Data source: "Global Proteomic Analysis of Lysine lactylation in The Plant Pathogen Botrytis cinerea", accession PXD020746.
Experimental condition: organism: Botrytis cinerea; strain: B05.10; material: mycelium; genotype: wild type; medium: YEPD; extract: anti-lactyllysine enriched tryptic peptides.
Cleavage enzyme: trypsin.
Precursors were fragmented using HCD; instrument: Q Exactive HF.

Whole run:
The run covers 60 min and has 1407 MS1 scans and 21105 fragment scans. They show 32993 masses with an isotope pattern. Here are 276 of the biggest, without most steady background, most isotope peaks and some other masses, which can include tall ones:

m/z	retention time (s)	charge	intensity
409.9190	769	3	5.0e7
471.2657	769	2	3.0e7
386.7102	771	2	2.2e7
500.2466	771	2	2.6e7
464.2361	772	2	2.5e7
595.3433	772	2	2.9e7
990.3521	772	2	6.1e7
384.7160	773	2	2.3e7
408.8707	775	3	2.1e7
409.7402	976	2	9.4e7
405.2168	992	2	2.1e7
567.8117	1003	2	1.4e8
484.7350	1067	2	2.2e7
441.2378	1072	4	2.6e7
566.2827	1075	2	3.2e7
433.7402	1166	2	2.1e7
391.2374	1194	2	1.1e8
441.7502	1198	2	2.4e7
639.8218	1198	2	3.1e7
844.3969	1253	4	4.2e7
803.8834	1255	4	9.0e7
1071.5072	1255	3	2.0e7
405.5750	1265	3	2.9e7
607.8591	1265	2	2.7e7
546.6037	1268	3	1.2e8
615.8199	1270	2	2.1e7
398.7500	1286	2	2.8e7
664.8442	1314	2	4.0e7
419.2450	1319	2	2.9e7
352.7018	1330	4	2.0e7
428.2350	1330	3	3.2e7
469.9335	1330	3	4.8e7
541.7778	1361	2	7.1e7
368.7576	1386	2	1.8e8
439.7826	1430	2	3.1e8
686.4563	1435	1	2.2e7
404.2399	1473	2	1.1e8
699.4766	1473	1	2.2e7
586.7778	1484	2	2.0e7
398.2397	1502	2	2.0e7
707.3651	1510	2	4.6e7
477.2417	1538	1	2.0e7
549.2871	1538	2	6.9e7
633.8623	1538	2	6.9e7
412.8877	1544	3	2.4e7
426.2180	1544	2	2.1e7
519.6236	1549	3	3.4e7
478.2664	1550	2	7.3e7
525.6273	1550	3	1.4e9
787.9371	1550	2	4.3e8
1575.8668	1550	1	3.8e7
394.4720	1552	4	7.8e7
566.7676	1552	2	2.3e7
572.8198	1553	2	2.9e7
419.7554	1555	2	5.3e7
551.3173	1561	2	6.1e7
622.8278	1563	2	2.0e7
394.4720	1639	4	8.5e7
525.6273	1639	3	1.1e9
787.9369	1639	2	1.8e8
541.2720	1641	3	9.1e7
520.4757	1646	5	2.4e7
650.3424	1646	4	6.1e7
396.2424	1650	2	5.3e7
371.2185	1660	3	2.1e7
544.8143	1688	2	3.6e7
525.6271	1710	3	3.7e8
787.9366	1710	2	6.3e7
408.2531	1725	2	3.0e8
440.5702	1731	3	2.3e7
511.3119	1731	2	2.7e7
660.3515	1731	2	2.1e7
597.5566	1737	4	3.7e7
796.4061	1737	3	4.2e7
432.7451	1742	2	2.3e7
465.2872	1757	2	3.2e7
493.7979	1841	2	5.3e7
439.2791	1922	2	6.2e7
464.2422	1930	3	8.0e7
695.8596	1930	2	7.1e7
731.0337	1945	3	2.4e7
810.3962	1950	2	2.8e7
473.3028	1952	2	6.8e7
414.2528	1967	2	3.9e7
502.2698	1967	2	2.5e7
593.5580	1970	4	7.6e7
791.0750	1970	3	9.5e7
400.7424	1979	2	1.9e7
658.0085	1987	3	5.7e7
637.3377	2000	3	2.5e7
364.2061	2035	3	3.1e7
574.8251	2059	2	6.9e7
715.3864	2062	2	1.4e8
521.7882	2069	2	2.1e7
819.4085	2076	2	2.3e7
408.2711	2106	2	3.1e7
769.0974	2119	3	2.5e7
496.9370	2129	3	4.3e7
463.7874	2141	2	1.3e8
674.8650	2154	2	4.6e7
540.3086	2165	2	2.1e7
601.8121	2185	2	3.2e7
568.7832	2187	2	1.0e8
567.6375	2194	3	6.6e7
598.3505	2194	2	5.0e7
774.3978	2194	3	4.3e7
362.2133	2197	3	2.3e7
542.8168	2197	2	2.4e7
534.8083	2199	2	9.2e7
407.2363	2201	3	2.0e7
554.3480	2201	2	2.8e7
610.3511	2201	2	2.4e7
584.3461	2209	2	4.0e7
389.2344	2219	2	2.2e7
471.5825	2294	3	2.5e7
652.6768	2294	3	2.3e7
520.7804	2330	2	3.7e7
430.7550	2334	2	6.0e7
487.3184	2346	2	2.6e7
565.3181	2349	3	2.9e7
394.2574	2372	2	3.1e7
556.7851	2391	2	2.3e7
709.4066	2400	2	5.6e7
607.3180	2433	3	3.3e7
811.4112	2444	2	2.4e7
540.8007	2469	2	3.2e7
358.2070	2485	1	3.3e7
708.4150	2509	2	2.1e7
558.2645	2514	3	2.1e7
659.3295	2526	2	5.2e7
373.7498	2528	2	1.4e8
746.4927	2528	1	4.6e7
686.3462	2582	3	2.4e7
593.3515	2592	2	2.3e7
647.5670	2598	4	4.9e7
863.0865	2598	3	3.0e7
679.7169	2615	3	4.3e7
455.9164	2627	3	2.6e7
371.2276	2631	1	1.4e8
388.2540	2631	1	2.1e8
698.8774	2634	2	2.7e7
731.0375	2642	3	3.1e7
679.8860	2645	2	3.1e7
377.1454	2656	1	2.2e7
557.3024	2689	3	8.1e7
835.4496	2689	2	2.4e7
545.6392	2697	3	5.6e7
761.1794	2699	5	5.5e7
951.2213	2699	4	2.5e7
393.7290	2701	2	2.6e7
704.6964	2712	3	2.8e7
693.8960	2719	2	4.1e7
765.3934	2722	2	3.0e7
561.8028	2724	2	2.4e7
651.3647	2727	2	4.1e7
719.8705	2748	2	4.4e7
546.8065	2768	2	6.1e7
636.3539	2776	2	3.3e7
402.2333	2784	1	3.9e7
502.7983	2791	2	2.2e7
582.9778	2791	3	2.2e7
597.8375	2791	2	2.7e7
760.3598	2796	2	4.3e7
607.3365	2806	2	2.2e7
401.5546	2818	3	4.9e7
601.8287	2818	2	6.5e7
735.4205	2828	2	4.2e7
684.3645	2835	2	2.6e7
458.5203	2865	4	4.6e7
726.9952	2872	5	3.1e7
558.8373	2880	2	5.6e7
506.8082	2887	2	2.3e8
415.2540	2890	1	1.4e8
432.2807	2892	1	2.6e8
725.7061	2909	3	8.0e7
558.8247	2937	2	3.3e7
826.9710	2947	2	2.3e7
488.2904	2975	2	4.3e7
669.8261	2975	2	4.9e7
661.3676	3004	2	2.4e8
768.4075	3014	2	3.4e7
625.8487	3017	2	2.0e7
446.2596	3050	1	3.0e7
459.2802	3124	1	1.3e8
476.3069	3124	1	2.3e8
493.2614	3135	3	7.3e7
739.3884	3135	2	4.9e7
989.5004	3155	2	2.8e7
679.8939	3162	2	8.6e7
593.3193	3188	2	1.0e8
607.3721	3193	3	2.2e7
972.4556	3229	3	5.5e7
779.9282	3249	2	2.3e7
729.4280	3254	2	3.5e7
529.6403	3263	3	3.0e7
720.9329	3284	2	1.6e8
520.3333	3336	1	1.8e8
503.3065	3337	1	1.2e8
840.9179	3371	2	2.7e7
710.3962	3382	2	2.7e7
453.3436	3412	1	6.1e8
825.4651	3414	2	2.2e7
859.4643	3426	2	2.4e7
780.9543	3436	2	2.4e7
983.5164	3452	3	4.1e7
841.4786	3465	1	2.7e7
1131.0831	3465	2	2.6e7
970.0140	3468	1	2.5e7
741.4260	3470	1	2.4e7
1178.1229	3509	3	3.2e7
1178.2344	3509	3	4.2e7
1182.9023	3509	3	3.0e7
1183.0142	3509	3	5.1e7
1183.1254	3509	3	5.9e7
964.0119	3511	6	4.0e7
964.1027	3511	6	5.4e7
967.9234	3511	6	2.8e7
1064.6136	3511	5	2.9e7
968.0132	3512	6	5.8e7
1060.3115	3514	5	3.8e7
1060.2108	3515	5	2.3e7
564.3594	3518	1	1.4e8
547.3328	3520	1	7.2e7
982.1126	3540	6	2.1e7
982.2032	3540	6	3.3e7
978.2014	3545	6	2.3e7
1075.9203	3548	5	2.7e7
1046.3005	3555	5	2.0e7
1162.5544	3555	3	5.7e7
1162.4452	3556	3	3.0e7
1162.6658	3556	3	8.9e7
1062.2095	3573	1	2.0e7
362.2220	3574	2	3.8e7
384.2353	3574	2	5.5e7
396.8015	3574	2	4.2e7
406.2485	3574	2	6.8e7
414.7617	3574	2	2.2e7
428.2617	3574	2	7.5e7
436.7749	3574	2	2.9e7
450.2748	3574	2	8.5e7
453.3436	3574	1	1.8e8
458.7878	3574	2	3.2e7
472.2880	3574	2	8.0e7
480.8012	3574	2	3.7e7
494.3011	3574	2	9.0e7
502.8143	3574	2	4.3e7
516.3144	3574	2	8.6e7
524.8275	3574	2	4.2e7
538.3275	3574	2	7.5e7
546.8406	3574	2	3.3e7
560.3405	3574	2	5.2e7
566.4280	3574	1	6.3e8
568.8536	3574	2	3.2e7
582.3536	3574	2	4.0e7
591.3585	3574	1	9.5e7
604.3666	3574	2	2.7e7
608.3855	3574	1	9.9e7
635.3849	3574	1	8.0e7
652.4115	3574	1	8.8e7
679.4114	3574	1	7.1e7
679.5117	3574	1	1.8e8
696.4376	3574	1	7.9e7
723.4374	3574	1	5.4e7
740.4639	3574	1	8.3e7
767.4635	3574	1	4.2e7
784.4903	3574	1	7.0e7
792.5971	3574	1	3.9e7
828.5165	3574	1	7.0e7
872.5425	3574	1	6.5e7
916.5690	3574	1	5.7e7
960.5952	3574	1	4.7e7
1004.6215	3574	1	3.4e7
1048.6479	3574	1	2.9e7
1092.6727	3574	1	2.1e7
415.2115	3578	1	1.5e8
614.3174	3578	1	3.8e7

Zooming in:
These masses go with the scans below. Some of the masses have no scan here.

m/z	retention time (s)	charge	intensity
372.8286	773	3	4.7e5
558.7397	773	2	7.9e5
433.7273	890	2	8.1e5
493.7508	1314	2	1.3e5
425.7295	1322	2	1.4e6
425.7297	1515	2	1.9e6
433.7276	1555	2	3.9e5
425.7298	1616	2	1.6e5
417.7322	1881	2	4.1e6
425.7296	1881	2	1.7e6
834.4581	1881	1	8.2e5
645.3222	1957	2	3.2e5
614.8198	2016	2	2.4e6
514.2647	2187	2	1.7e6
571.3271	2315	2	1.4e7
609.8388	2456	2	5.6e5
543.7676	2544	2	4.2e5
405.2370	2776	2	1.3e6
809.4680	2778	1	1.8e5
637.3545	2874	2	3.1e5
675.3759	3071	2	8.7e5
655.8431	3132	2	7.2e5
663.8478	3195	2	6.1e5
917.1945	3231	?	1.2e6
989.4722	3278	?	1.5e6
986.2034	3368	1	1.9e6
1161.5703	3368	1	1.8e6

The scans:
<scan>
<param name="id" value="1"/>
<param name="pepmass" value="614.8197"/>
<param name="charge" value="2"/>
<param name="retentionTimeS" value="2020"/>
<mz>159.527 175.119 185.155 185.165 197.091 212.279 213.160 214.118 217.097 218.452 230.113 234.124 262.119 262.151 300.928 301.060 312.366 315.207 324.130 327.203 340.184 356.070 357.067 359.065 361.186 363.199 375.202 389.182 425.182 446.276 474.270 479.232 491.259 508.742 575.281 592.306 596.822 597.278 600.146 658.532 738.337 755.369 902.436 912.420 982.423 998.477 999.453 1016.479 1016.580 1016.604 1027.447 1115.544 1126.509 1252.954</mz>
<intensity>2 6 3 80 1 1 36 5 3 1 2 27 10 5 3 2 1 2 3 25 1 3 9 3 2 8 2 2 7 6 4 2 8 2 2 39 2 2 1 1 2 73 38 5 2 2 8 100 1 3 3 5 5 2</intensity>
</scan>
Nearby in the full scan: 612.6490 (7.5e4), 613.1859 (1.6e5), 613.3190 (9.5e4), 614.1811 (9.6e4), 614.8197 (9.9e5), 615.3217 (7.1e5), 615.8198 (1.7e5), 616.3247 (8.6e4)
Ranking:
1) LVNFYTQTSR, probability 0.99
Assigned peaks: 175.119 [y1] | 185.165 [a2] | 213.160 [b2] | 214.118 [internal-VN] | 230.113 [internal-TQ] | 234.124 [internal-NF-CO] | 262.119 [internal-NF] | 262.151 [y2] | 327.203 [b3] | 361.186 [internal-VNF] | 363.199 [y3] | 425.182 [internal-NFY] | 446.276 [a4] | 474.270 [b4] | 491.259 [y4] | 508.742 [y8++] | 575.281 [y5-NH3] | 592.306 [y5] | 738.337 [y6-NH3] | 755.369 [y6] | 902.436 [y7] | 998.477 [y8-H2O] | 999.453 [y8-NH3] | 1016.479 [y8] | 1115.544 [y9]

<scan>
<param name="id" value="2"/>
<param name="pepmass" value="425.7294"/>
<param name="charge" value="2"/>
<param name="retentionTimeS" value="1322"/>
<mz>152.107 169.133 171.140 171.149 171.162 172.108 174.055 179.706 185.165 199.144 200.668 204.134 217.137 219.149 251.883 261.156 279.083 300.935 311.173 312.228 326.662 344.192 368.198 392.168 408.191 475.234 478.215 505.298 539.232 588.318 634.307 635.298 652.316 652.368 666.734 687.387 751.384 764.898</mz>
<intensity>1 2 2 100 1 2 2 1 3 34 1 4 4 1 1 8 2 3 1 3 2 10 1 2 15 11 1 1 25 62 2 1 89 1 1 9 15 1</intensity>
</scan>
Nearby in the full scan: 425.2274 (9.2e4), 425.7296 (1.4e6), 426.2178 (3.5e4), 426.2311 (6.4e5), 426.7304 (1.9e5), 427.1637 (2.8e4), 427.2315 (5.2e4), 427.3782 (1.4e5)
Ranking:
1) VVLMM[Oxidation]GGK, probability 0.98
Assigned peaks: 171.149 [a2] | 199.144 [b2] | 204.134 [y2] | 261.156 [y3] | 279.083 [internal-MM[Oxidation]] | 312.228 [b3] | 326.662 [y6++] | 344.192 [y4-CH4SO] | 392.168 [internal-LMM[Oxidation]] | 408.191 [y4] | 475.234 [y5-CH4SO] | 539.232 [y5] | 588.318 [y6-CH4SO] | 652.316 [y6] | 687.387 [y7-CH4SO] | 751.384 [y7]

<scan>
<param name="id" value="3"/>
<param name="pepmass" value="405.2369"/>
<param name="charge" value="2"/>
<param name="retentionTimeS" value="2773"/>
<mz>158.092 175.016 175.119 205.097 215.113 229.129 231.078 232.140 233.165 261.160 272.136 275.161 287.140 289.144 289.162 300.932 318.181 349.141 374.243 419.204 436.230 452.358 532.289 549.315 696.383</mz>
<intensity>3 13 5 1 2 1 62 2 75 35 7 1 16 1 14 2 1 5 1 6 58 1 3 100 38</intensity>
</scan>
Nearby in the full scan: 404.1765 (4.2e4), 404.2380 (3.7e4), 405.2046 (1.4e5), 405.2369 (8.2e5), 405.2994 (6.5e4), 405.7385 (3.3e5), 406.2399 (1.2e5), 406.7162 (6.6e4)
Ranking:
1) IFIFGGR, probability 0.98
Assigned peaks: 158.092 [y1-NH3] | 175.119 [y1] | 205.097 [internal-FG] | 215.113 [y2-NH3] | 232.140 [y2] | 233.165 [a2] | 261.160 [b2] | 272.136 [y3-NH3] | 275.161 [y5++] | 289.162 [y3] | 318.181 [internal-IFG] | 374.243 [b3] | 419.204 [y4-NH3] | 436.230 [y4] | 532.289 [y5-NH3] | 549.315 [y5] | 696.383 [y6]

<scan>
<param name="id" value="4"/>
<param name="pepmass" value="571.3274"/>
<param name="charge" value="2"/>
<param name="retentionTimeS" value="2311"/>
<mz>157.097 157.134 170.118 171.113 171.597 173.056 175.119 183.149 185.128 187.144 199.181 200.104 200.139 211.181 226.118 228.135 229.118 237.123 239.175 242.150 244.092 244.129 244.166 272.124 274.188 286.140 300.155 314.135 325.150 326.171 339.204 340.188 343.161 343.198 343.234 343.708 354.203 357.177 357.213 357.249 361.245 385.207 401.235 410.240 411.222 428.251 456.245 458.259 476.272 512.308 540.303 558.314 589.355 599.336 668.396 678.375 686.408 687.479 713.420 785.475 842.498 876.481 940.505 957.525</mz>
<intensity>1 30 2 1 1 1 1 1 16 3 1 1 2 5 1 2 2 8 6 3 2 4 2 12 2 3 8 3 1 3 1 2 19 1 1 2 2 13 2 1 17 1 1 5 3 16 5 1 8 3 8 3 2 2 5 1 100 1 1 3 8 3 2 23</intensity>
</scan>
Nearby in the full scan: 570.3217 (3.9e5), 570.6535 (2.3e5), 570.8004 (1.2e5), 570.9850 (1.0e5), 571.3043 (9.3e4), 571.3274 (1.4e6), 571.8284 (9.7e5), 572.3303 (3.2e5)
Ranking:
1) ALDGVPLDK[hydroxyisobutyryl]K, probability 0.90
Assigned peaks: 157.097 [internal-GV] | 157.134 [a2] | 173.056 [internal-DG] | 185.128 [b2] | 229.118 [internal-LD] | 272.124 [internal-DGV] | 286.140 [internal-LDG] | 300.155 [b3] | 326.171 [internal-PLD] | 343.234 [y2-H2O] | 343.708 [y5++] | 357.177 [b4] | 361.245 [y2] | 385.207 [internal-LDGV] | 428.251 [a5] | 456.245 [b5] | 458.259 [y3-H2O] | 476.272 [y3] | 540.303 [internal-PLDK[hydroxyisobutyryl]] | 589.355 [y4] | 668.396 [y5-H2O] | 686.408 [y5] | 785.475 [y6] | 842.498 [y7] | 940.505 [y8-NH3] | 957.525 [y8]

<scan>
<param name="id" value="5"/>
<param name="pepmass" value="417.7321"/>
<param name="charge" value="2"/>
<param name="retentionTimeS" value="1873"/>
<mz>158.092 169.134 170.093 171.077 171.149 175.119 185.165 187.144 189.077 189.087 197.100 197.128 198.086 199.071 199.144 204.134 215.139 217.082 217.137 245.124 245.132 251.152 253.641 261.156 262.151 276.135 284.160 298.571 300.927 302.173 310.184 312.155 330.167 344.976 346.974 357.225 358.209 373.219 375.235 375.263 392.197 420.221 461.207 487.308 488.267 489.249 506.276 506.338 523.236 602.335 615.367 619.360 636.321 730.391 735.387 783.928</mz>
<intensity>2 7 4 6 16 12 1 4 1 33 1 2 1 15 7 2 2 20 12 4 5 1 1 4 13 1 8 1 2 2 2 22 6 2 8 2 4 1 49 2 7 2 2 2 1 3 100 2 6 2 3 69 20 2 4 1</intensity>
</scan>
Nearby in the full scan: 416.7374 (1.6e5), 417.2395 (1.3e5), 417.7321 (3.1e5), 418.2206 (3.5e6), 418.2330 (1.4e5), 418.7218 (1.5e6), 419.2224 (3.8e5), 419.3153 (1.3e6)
Against scan 2, the neutral mass is about 15.99 Da lighter. Recurring here: that scan's b2, y2 and y3. Shifted by that mass: scan 2's y4 to 392.197, y5 to 523.236, y6 to 636.321, y7 to 735.387.
Ranking:
1) VVLMMGGK, probability 0.90
Assigned peaks: 171.149 [a2] | 199.144 [b2] | 204.134 [y2] | 261.156 [y3] | 392.197 [y4] | 523.236 [y5] | 636.321 [y6] | 735.387 [y7]

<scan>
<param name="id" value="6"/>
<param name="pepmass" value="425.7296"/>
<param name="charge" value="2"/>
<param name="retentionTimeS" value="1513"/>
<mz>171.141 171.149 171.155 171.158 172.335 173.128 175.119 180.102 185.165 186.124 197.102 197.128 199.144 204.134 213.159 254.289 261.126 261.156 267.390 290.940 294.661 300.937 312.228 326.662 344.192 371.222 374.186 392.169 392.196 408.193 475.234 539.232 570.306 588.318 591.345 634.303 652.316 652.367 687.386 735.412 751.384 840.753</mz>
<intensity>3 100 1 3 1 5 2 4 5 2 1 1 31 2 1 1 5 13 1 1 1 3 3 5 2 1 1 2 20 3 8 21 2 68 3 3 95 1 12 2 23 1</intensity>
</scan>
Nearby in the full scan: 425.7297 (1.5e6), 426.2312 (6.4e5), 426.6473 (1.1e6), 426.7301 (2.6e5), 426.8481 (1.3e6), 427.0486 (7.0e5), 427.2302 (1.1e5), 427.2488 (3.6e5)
Same precursor as scan 2, but 3 min later. A modification may sit on another residue here, which would move the fragments between the two sites. Shared peaks include that scan's b2, b3, y2, y3, y5, y6, y6++ and y7.
Ranking:
1) VVLM[Oxidation]MGGK, probability 0.98
Assigned peaks: 171.149 [a2] | 185.165 [internal-VL-CO] | 186.124 [y2-H2O] | 199.144 [b2] | 204.134 [y2] | 213.159 [internal-VL] | 261.126 [internal-LM[Oxidation]] | 261.156 [y3] | 294.661 [y6-CH4SO++] | 312.228 [b3] | 326.662 [y6++] | 374.186 [y4-H2O] | 392.169 [internal-LM[Oxidation]M] | 392.196 [y4] | 475.234 [y5-CH4SO] | 539.232 [y5] | 588.318 [y6-CH4SO] | 652.316 [y6] | 687.386 [y7-CH4SO] | 751.384 [y7]

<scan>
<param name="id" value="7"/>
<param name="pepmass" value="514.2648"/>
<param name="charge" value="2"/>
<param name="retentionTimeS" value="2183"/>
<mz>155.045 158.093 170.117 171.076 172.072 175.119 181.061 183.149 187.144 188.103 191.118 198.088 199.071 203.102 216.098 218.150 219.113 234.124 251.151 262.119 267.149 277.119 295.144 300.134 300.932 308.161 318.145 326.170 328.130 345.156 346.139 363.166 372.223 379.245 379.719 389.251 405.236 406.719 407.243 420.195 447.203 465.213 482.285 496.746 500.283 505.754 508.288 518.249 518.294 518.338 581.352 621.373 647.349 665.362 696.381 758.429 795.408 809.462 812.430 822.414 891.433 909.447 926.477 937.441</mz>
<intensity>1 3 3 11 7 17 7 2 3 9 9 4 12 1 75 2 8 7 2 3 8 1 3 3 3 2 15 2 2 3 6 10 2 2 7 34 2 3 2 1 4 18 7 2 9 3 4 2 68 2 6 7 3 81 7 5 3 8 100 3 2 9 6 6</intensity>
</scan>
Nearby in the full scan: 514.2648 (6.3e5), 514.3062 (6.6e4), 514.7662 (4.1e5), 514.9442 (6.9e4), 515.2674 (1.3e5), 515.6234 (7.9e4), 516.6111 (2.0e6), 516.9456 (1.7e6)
Ranking:
1) TNFFEK[hydroxyisobutyryl]R, probability 0.90
Assigned peaks: 158.093 [y1-NH3] | 175.119 [y1] | 188.103 [a2] | 198.088 [b2-H2O] | 199.071 [b2-NH3] | 216.098 [b2] | 234.124 [internal-NF-CO] | 262.119 [internal-NF] | 267.149 [internal-FF-CO] | 277.119 [internal-FE] | 295.144 [internal-FF] | 345.156 [b3-H2O] | 346.139 [b3-NH3] | 363.166 [b3] | 372.223 [y2-NH3] | 389.251 [y2] | 406.719 [y5++] | 500.283 [y3-H2O] | 505.754 [prec-NH3++] | 518.294 [y3] | 647.349 [y4-H2O] | 665.362 [y4] | 795.408 [y5-NH3] | 812.430 [y5] | 909.447 [y6-NH3] | 926.477 [y6]

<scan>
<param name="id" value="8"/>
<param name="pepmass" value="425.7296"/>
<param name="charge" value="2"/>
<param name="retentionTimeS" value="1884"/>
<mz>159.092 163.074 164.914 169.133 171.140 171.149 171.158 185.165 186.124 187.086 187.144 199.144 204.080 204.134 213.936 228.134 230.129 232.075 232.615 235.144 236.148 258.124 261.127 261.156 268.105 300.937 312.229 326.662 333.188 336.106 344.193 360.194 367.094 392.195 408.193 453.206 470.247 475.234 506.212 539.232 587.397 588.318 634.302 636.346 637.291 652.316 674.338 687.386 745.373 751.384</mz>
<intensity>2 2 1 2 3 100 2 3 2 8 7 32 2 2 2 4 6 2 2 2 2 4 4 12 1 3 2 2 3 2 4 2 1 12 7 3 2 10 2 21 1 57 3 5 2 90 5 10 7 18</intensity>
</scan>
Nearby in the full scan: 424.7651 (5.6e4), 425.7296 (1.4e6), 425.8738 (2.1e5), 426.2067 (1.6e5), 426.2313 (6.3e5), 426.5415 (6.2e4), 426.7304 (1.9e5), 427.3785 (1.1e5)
Same precursor as scan 6, but 6 min later. The peaks in common include scan 6's b3, y2, y3, y4, y5, y6, y6++ and y7.
Ranking:
1) VVLM[Oxidation]MGGK, probability 0.75
2) VVLMM[Oxidation]GGK, probability 0.25
These differ only in where the modification sits.
Assigned peaks (first sequence): 171.149 [a2] | 186.124 [y2-H2O] | 199.144 [b2] | 204.134 [y2] | 261.127 [internal-LM[Oxidation]] | 261.156 [y3] | 312.229 [b3] | 326.662 [y6++] | 336.106 [internal-M[Oxidation]MG] | 360.194 [internal-VLM[Oxidation]] | 392.195 [y4] | 475.234 [y5-CH4SO] | 539.232 [y5] | 588.318 [y6-CH4SO] | 652.316 [y6] | 687.386 [y7-CH4SO] | 751.384 [y7]

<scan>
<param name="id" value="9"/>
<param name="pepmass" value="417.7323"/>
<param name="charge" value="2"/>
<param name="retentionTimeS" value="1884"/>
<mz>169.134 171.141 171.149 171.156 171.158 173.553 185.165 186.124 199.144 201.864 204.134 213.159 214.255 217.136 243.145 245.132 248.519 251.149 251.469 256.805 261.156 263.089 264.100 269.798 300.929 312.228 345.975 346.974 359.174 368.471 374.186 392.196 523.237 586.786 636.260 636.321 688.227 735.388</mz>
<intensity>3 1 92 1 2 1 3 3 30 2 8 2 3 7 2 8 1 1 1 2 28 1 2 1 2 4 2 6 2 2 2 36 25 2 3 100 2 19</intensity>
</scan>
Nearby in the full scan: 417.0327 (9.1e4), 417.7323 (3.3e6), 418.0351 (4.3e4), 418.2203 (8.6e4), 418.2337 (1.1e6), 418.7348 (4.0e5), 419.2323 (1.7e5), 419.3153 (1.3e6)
The same precursor as scan 5 and at about the same time. Recurring here: that scan's b2, y2, y3, y4, y5, y6 and y7.
Ranking:
1) VVLMMGGK, probability 0.99
Assigned peaks: 171.149 [a2] | 185.165 [internal-VL-CO] | 186.124 [y2-H2O] | 199.144 [b2] | 204.134 [y2] | 213.159 [internal-VL] | 217.136 [internal-LM-CO] | 243.145 [y3-H2O] | 245.132 [internal-LM] | 261.156 [y3] | 263.089 [internal-MM] | 312.228 [b3] | 374.186 [y4-H2O] | 392.196 [y4] | 523.237 [y5] | 636.321 [y6] | 735.388 [y7]

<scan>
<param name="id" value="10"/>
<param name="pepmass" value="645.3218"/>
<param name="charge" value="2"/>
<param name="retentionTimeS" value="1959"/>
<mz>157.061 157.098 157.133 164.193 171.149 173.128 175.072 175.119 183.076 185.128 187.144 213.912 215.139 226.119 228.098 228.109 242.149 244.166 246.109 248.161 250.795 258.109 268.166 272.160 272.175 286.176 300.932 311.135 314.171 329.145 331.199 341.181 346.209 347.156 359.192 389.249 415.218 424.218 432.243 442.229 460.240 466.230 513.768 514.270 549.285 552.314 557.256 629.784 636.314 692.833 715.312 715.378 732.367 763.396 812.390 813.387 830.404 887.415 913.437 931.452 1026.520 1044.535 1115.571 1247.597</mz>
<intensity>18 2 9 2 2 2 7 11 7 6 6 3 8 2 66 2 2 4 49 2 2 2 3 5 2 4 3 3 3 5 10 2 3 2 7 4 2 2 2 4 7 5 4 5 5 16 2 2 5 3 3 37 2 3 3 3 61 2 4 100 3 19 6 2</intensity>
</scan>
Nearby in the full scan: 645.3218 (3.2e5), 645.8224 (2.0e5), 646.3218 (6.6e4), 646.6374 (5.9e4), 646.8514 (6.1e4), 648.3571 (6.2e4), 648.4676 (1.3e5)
Ranking:
1) SSALTDYYK[hydroxyisobutyryl]R, probability 0.90
Assigned peaks: 157.061 [b2-H2O] | 157.133 [internal-AL-CO] | 175.072 [b2] | 175.119 [y1] | 185.128 [internal-AL] | 187.144 [internal-LT-CO] | 215.139 [internal-LT] | 228.098 [b3-H2O] | 246.109 [b3] | 268.166 [internal-ALT-H2O] | 272.160 [internal-SAL] | 286.176 [internal-ALT] | 331.199 [a4] | 341.181 [b4-H2O] | 359.192 [b4] | 389.249 [y2] | 432.243 [a5] | 442.229 [b5-H2O] | 460.240 [b5] | 466.230 [y6++] | 513.768 [y7-H2O++] | 514.270 [y7-H2O++ isotope] | 549.285 [y8-H2O++] | 552.314 [y3] | 557.256 [b6-H2O] | 636.314 [prec-H2O++] | 715.378 [y4] | 812.390 [y5-H2O] | 830.404 [y5] | 913.437 [y6-H2O] | 931.452 [y6] | 1026.520 [y7-H2O] | 1044.535 [y7] | 1115.571 [y8]

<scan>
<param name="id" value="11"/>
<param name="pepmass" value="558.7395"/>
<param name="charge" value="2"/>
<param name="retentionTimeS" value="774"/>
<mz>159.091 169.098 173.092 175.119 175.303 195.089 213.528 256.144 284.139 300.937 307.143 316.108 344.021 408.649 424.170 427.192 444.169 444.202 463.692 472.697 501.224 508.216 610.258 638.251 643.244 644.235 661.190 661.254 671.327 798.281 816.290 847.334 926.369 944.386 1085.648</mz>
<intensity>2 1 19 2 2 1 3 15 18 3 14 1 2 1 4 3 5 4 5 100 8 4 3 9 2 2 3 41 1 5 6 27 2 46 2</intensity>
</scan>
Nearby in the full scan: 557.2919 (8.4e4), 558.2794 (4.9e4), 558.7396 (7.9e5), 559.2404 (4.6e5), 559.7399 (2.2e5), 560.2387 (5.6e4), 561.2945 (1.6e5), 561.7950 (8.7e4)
Ranking:
1) TAPWC[Carbamidomethyl]GHC[Carbamidomethyl]K, probability 0.99
Assigned peaks: 159.091 [imm. W] | 169.098 [internal-AP] | 173.092 [b2] | 195.089 [internal-GH] | 256.144 [internal-PW-CO] | 284.139 [internal-PW] | 307.143 [y2] | 424.170 [y6++] | 444.169 [internal-PWC[Carbamidomethyl]] | 444.202 [y3] | 472.697 [y7++] | 501.224 [y4] | 508.216 [y8++] | 638.251 [internal-PWC[Carbamidomethyl]GH] | 661.254 [y5] | 798.281 [internal-PWC[Carbamidomethyl]GHC[Carbamidomethyl]] | 847.334 [y6] | 944.386 [y7]

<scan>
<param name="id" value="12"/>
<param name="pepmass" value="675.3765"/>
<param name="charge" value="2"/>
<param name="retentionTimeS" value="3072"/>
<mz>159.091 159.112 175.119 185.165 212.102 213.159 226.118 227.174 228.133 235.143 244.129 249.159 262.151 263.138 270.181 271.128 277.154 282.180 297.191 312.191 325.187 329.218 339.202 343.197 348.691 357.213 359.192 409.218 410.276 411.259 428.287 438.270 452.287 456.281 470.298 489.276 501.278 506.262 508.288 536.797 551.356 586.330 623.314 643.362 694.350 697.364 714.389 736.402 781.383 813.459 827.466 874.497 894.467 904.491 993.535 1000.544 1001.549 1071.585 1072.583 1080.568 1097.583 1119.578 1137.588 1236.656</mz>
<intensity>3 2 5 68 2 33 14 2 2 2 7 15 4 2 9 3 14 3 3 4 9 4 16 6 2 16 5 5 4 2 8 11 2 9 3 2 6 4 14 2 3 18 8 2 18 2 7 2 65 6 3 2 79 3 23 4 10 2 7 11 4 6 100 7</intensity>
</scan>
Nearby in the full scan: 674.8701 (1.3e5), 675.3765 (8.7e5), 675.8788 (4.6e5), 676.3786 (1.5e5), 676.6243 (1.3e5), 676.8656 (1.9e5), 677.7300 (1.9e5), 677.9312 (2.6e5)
Ranking:
1) IVGSVLSADVFSR, probability 0.99
Assigned peaks: 175.119 [y1] | 185.165 [a2] | 213.159 [b2] | 226.118 [internal-VGS-H2O] | 244.129 [internal-VGS] | 262.151 [y2] | 270.181 [b3] | 329.218 [a4] | 339.202 [b4-H2O] | 343.197 [internal-VGSV] | 357.213 [b4] | 409.218 [y3] | 428.287 [a5] | 438.270 [b5-H2O] | 456.281 [b5] | 508.288 [y4] | 551.356 [b6-H2O] | 623.314 [y5] | 694.350 [y6] | 781.383 [y7] | 894.467 [y8] | 993.535 [y9] | 1080.568 [y10] | 1119.578 [y11-H2O] | 1137.588 [y11] | 1236.656 [y12]

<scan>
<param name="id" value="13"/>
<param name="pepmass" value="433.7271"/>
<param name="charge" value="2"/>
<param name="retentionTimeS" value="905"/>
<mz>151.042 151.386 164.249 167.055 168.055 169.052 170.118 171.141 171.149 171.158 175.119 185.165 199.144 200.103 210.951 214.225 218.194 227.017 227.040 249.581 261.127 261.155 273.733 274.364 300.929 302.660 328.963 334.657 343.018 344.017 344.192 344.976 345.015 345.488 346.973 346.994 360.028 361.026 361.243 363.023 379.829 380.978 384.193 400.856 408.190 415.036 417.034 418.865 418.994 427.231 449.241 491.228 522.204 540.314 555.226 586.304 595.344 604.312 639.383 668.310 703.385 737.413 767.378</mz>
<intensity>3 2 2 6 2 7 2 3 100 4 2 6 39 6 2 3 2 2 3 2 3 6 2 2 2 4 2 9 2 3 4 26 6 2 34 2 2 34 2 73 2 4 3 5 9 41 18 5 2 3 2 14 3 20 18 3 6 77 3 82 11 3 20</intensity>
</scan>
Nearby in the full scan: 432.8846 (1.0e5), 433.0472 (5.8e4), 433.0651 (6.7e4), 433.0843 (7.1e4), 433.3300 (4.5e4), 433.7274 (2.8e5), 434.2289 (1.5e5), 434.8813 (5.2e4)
Compared with scan 6, the neutral mass is about 16.00 Da heavier. Recurring here: that scan's b2 and y3. Shifted by that mass, divided by the ion's charge: that scan's y4 to 408.190, y5 to 555.226, y6 to 668.310, y6++ to 334.657, y7 to 767.378.
Ranking:
1) VVLM[Oxidation]M[Oxidation]GGK, probability 0.98
Assigned peaks: 171.149 [a2] | 199.144 [b2] | 261.155 [y3] | 302.660 [y6-CH4SO++] | 334.657 [y6++] | 344.192 [y4-CH4SO] | 384.193 [y7++] | 408.190 [y4] | 491.228 [y5-CH4SO] | 555.226 [y5] | 604.312 [y6-CH4SO] | 668.310 [y6] | 767.378 [y7]

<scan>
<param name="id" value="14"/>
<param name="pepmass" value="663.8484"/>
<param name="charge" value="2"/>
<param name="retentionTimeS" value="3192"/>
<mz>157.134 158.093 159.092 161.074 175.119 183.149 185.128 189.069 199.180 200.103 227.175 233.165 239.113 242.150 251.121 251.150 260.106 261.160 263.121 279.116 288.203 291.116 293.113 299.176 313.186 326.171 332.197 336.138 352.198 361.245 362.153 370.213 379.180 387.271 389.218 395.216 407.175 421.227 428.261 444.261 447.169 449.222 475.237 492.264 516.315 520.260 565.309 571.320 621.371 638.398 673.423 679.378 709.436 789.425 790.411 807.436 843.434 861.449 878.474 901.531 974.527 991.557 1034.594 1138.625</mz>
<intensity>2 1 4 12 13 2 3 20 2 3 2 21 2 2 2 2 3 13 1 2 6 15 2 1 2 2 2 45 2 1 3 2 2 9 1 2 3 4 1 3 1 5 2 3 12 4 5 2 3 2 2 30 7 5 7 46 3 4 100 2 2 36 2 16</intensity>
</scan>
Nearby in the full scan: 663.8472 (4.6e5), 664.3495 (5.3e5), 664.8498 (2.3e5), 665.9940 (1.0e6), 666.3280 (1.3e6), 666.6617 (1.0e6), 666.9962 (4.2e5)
Ranking:
1) GMFLAQYEVLR, probability 0.99
Assigned peaks: 157.134 [internal-LA-CO] | 158.093 [y1-NH3] | 161.074 [a2] | 175.119 [y1] | 185.128 [internal-LA] | 189.069 [b2] | 200.103 [internal-AQ] | 233.165 [internal-FL-CO] | 251.121 [internal-MF-CO] | 261.160 [internal-FL] | 279.116 [internal-MF] | 288.203 [y2] | 293.113 [internal-YE] | 313.186 [internal-LAQ] | 332.197 [internal-FLA] | 336.138 [b3] | 387.271 [y3] | 395.216 [y6-H2O++] | 421.227 [a4] | 449.222 [b4] | 492.264 [a5] | 516.315 [y4] | 520.260 [b5] | 679.378 [y5] | 789.425 [y6-H2O] | 790.411 [y6-NH3] | 807.436 [y6] | 861.449 [y7-NH3] | 878.474 [y7] | 974.527 [y8-NH3] | 991.557 [y8] | 1138.625 [y9]

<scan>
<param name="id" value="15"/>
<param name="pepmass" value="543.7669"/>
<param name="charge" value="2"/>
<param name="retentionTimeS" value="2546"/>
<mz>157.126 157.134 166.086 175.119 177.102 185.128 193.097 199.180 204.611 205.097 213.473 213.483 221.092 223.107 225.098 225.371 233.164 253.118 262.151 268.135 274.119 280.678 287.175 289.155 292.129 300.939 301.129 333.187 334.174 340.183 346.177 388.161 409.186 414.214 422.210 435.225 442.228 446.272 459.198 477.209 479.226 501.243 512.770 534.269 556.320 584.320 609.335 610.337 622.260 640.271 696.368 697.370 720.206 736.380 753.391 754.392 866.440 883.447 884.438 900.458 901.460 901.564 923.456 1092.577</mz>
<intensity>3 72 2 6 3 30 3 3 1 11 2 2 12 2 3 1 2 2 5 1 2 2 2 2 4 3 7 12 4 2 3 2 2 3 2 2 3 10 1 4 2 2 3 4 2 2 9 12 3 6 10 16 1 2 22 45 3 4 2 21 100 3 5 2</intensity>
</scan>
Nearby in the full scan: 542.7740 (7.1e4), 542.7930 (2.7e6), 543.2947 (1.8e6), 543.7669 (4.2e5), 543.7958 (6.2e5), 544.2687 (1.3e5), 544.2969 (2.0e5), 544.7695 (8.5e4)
Ranking:
1) YGLIYHSSF, probability 0.65
2) YGIIYHSSF, probability 0.25
The sequence fits with Ile and with Leu.
Assigned peaks (first sequence): 166.086 [y1] | 193.097 [a2] | 221.092 [b2] | 253.118 [y2] | 334.174 [b3] | 459.198 [y4-H2O] | 477.209 [y4] | 622.260 [y5-H2O] | 640.271 [y5] | 866.440 [y7] | 923.456 [y8]

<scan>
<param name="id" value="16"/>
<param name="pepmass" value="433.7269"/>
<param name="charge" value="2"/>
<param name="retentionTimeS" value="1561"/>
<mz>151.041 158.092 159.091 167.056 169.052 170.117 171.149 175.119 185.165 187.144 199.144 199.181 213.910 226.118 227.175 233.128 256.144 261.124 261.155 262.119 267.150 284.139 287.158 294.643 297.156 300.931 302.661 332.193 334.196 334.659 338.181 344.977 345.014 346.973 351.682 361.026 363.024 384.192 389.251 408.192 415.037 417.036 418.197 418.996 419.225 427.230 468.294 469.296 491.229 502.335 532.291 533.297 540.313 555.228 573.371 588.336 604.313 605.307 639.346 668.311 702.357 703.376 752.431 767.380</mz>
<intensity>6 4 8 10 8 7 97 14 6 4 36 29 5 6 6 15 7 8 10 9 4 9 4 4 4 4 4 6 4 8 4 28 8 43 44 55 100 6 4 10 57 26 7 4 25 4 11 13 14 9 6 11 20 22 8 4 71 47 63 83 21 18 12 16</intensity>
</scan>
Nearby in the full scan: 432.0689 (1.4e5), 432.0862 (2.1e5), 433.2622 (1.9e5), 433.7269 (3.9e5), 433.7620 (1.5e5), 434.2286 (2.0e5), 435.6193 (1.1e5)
The same precursor as scan 13, but 11 min later. The peaks in common include that scan's b2, y3, y4, y5, y6, y6++, y7 and y7++.
Ranking:
1) VVLM[Oxidation]M[Oxidation]GGK, probability 0.98
Assigned peaks: 171.149 [a2] | 199.144 [b2] | 261.155 [y3] | 302.661 [y6-CH4SO++] | 334.659 [y6++] | 384.192 [y7++] | 408.192 [y4] | 491.229 [y5-CH4SO] | 555.228 [y5] | 604.313 [y6-CH4SO] | 668.311 [y6] | 767.380 [y7]

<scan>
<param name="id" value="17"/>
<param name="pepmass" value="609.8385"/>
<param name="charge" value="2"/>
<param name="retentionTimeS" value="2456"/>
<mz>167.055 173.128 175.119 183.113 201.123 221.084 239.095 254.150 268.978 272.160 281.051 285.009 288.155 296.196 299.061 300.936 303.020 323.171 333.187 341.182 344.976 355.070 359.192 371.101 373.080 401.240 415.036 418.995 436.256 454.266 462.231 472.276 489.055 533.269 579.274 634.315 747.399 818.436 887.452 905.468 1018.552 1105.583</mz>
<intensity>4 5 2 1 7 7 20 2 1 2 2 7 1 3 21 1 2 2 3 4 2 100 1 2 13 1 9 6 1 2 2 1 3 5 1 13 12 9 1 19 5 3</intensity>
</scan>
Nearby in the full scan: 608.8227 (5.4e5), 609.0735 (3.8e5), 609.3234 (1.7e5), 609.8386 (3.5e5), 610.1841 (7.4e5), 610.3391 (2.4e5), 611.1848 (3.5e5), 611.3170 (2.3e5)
Ranking:
1) LSISALTAEGTR, probability 0.99
Assigned peaks: 173.128 [a2] | 175.119 [y1] | 183.113 [b2-H2O] | 201.123 [b2] | 254.150 [internal-ISA-H2O] | 272.160 [internal-ISA] | 288.155 [internal-SIS] | 296.196 [b3-H2O] | 333.187 [y3] | 359.192 [internal-SISA] | 401.240 [b4] | 454.266 [b5-H2O] | 462.231 [y4] | 472.276 [b5] | 533.269 [y5] | 634.315 [y6] | 747.399 [y7] | 818.436 [y8] | 887.452 [y9-H2O] | 905.468 [y9] | 1018.552 [y10] | 1105.583 [y11]

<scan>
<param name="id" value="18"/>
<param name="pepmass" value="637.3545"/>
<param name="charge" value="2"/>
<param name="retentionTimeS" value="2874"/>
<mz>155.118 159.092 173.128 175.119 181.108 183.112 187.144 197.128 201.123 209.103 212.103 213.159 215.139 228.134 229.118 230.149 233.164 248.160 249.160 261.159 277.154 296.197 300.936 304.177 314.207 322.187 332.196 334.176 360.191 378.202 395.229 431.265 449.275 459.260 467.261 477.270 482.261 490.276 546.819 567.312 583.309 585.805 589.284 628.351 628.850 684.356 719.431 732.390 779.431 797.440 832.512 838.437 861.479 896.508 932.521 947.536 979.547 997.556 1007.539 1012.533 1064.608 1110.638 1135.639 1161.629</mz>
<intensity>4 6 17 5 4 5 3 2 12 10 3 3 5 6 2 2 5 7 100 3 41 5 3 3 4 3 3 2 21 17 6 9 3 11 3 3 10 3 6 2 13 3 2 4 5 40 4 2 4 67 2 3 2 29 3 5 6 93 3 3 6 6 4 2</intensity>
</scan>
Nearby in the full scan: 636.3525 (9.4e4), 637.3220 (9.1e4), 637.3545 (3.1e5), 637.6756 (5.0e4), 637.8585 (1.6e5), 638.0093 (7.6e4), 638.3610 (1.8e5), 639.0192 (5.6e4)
Ranking:
1) YLTVLTTSFTK, probability 0.99
Assigned peaks: 173.128 [internal-TV-CO] | 183.112 [internal-TV-H2O] | 187.144 [internal-LT-CO] | 197.128 [internal-LT-H2O] | 201.123 [internal-TV] | 213.159 [internal-VL] | 215.139 [internal-LT] | 230.149 [y2-H2O] | 248.160 [y2] | 249.160 [a2] | 277.154 [b2] | 296.197 [internal-LTV-H2O] | 314.207 [internal-LTV] | 360.191 [b3-H2O] | 378.202 [b3] | 395.229 [y3] | 449.275 [a4] | 459.260 [b4-H2O] | 477.270 [b4] | 482.261 [y4] | 490.276 [y9-H2O++] | 546.819 [y10-H2O++] | 583.309 [y5] | 628.351 [prec-H2O++] | 628.850 [prec-H2O++ isotope] | 684.356 [y6] | 779.431 [y7-H2O] | 797.440 [y7] | 861.479 [b8-H2O] | 896.508 [y8] | 979.547 [y9-H2O] | 997.556 [y9] | 1110.638 [y10]

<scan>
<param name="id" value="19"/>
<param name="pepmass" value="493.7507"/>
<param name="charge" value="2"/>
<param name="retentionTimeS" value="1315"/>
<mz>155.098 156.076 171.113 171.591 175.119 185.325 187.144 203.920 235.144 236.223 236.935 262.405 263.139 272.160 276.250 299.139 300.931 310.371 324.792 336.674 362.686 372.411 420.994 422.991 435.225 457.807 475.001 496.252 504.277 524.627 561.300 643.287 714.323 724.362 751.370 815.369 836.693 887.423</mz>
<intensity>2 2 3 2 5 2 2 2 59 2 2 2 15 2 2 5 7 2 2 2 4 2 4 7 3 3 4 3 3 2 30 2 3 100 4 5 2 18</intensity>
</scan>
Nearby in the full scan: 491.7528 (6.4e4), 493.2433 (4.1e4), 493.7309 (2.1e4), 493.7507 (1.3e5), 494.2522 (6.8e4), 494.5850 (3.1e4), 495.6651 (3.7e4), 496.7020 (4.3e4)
Ranking:
1) VYYGK[hydroxyisobutyryl]DR, probability 0.90
Assigned peaks: 175.119 [y1] | 235.144 [a2] | 263.139 [b2] | 272.160 [internal-GK[hydroxyisobutyryl]] | 362.686 [y5++] | 435.225 [internal-YGK[hydroxyisobutyryl]] | 504.277 [y3] | 561.300 [y4] | 724.362 [y5] | 887.423 [y6]

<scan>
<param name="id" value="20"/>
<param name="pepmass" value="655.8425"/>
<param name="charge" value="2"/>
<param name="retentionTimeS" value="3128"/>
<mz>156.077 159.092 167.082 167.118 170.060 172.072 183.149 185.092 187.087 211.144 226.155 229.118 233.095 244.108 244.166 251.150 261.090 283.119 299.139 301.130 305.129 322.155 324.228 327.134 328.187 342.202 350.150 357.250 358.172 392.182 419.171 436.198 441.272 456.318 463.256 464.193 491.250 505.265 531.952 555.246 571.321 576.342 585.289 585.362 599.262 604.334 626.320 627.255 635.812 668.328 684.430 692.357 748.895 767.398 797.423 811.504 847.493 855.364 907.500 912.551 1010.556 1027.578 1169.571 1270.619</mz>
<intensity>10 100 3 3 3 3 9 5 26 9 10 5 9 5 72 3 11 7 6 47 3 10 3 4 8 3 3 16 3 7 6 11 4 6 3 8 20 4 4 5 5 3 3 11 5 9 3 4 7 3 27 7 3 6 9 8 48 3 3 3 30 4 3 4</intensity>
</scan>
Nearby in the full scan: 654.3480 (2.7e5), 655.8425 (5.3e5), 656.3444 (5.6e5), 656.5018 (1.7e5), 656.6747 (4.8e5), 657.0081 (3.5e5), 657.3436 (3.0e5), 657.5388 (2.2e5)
Ranking:
1) GGWYYVEVIPK, probability 0.99
Assigned peaks: 159.092 [imm. W] | 183.149 [internal-IP-CO] | 211.144 [internal-IP] | 226.155 [y2-H2O] | 229.118 [internal-VE] | 244.108 [internal-GW] | 244.166 [y2] | 283.119 [b3-H2O] | 299.139 [internal-YY-CO] | 301.130 [b3] | 322.155 [internal-WY-CO] | 327.134 [internal-YY] | 328.187 [internal-VEV] | 342.202 [internal-EVI] | 350.150 [internal-WY] | 357.250 [y3] | 392.182 [internal-YVE] | 436.198 [a4] | 441.272 [internal-VEVI] | 456.318 [y4] | 464.193 [b4] | 491.250 [internal-YVEV] | 555.246 [internal-YYVE] | 585.362 [y5] | 599.262 [a5] | 627.255 [b5] | 684.430 [y6] | 847.493 [y7] | 855.364 [b7] | 1010.556 [y8]

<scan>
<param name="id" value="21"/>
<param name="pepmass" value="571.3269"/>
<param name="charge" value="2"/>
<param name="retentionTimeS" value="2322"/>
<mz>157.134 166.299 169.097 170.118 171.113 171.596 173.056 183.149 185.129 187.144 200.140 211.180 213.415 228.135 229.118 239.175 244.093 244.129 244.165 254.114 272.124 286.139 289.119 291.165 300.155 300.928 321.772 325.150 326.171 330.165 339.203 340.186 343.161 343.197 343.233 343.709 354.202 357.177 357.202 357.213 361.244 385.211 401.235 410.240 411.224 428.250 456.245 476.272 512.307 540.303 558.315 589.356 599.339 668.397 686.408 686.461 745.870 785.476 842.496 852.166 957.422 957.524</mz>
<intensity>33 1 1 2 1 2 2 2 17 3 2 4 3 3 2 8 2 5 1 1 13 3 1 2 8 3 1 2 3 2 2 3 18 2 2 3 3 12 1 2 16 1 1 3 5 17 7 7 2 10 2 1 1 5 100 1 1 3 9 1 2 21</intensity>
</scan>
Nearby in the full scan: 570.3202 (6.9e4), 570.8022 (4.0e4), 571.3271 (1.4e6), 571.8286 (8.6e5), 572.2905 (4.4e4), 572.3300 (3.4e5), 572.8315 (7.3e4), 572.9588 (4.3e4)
Same precursor as scan 4 and at about the same time. Recurring here: that scan's y2, y3, y4, y5, y5++, y6, y7 and y8.
Ranking:
1) ALDGVPLDK[hydroxyisobutyryl]K, probability 0.90
Assigned peaks: 157.134 [a2] | 173.056 [internal-DG] | 185.129 [b2] | 229.118 [internal-LD] | 272.124 [internal-DGV] | 286.139 [internal-LDG] | 300.155 [b3] | 326.171 [internal-PLD] | 330.165 [internal-DK[hydroxyisobutyryl]] | 343.233 [y2-H2O] | 343.709 [y5++] | 357.177 [b4] | 361.244 [y2] | 385.211 [internal-LDGV] | 428.250 [a5] | 456.245 [b5] | 476.272 [y3] | 540.303 [internal-PLDK[hydroxyisobutyryl]] | 589.356 [y4] | 668.397 [y5-H2O] | 686.408 [y5] | 785.476 [y6] | 842.496 [y7] | 957.524 [y8]

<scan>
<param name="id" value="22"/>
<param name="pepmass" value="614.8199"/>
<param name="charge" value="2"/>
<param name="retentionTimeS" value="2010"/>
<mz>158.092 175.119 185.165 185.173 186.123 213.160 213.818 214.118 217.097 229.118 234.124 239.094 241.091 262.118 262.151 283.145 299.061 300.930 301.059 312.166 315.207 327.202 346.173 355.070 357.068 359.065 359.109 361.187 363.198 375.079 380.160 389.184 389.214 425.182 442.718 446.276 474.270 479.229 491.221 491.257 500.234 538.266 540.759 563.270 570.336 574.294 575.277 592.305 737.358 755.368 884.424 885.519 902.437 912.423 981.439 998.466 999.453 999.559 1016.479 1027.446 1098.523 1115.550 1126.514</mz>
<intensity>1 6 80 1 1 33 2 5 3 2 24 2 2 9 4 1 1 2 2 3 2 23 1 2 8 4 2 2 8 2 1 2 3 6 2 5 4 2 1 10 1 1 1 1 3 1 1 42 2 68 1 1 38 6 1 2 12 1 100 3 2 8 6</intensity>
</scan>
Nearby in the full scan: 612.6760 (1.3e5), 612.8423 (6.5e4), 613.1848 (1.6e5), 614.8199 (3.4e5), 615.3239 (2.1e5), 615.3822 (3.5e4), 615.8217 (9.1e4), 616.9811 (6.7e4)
Same precursor as scan 1 and at about the same time. Shared peaks include scan 1's y2, y3, y4, y5, y6, y7, y8 and y9.
Ranking:
1) LVNFYTQTSR, probability 0.99
Assigned peaks: 158.092 [y1-NH3] | 175.119 [y1] | 185.165 [a2] | 186.123 [internal-VN-CO] | 213.160 [b2] | 214.118 [internal-VN] | 234.124 [internal-NF-CO] | 262.118 [internal-NF] | 262.151 [y2] | 327.202 [b3] | 346.173 [y3-NH3] | 361.187 [internal-VNF] | 363.198 [y3] | 425.182 [internal-NFY] | 442.718 [y7-H2O++] | 446.276 [a4] | 474.270 [b4] | 491.257 [y4] | 500.234 [y8-NH3++] | 574.294 [y5-H2O] | 575.277 [y5-NH3] | 592.305 [y5] | 737.358 [y6-H2O] | 755.368 [y6] | 884.424 [y7-H2O] | 902.437 [y7] | 998.466 [y8-H2O] | 999.453 [y8-NH3] | 1016.479 [y8] | 1098.523 [y9-NH3] | 1115.550 [y9]

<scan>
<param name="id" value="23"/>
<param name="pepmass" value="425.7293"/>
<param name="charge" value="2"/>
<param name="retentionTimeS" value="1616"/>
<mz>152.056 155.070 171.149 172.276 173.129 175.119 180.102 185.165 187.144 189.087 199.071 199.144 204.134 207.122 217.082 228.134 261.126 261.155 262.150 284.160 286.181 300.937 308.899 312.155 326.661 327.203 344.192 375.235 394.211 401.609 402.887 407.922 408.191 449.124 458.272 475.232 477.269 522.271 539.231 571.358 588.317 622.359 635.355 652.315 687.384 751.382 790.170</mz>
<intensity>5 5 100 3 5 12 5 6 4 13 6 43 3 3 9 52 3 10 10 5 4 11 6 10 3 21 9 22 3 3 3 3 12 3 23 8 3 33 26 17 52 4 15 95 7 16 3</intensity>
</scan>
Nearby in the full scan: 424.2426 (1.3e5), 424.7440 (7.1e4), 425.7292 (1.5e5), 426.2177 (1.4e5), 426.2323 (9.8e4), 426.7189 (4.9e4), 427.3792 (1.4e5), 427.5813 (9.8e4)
The same precursor as scan 2, but 5 min later. Shared peaks include that scan's b2, y2, y3, y4, y5, y6, y6++ and y7.
Ranking:
1) VVLMM[Oxidation]GGK, probability 0.95
Assigned peaks: 171.149 [a2] | 199.144 [b2] | 204.134 [y2] | 261.155 [y3] | 326.661 [y6++] | 344.192 [y4-CH4SO] | 408.191 [y4] | 475.232 [y5-CH4SO] | 539.231 [y5] | 588.317 [y6-CH4SO] | 652.315 [y6] | 687.384 [y7-CH4SO] | 751.382 [y7]

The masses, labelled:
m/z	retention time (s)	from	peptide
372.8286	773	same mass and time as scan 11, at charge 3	TAPWC[Carbamidomethyl]GHC[Carbamidomethyl]K
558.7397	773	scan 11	TAPWC[Carbamidomethyl]GHC[Carbamidomethyl]K
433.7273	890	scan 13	VVLM[Oxidation]M[Oxidation]GGK
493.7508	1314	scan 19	VYYGK[hydroxyisobutyryl]DR
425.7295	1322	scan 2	VVLMM[Oxidation]GGK
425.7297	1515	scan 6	VVLM[Oxidation]MGGK
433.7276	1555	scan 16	VVLM[Oxidation]M[Oxidation]GGK
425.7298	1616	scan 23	VVLMM[Oxidation]GGK
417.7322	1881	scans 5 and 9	VVLMMGGK
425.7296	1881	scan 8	VVLM[Oxidation]MGGK (site uncertain)
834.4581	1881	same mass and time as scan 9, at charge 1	VVLMMGGK
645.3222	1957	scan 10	SSALTDYYK[hydroxyisobutyryl]R
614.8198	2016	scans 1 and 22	LVNFYTQTSR
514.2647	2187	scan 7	TNFFEK[hydroxyisobutyryl]R
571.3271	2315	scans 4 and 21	ALDGVPLDK[hydroxyisobutyryl]K
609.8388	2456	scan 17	LSISALTAEGTR
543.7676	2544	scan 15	YGLIYHSSF (I or L uncertain)
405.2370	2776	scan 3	IFIFGGR
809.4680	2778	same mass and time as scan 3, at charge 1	IFIFGGR
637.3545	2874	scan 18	YLTVLTTSFTK
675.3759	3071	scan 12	IVGSVLSADVFSR
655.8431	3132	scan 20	GGWYYVEVIPK
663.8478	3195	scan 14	GMFLAQYEVLR
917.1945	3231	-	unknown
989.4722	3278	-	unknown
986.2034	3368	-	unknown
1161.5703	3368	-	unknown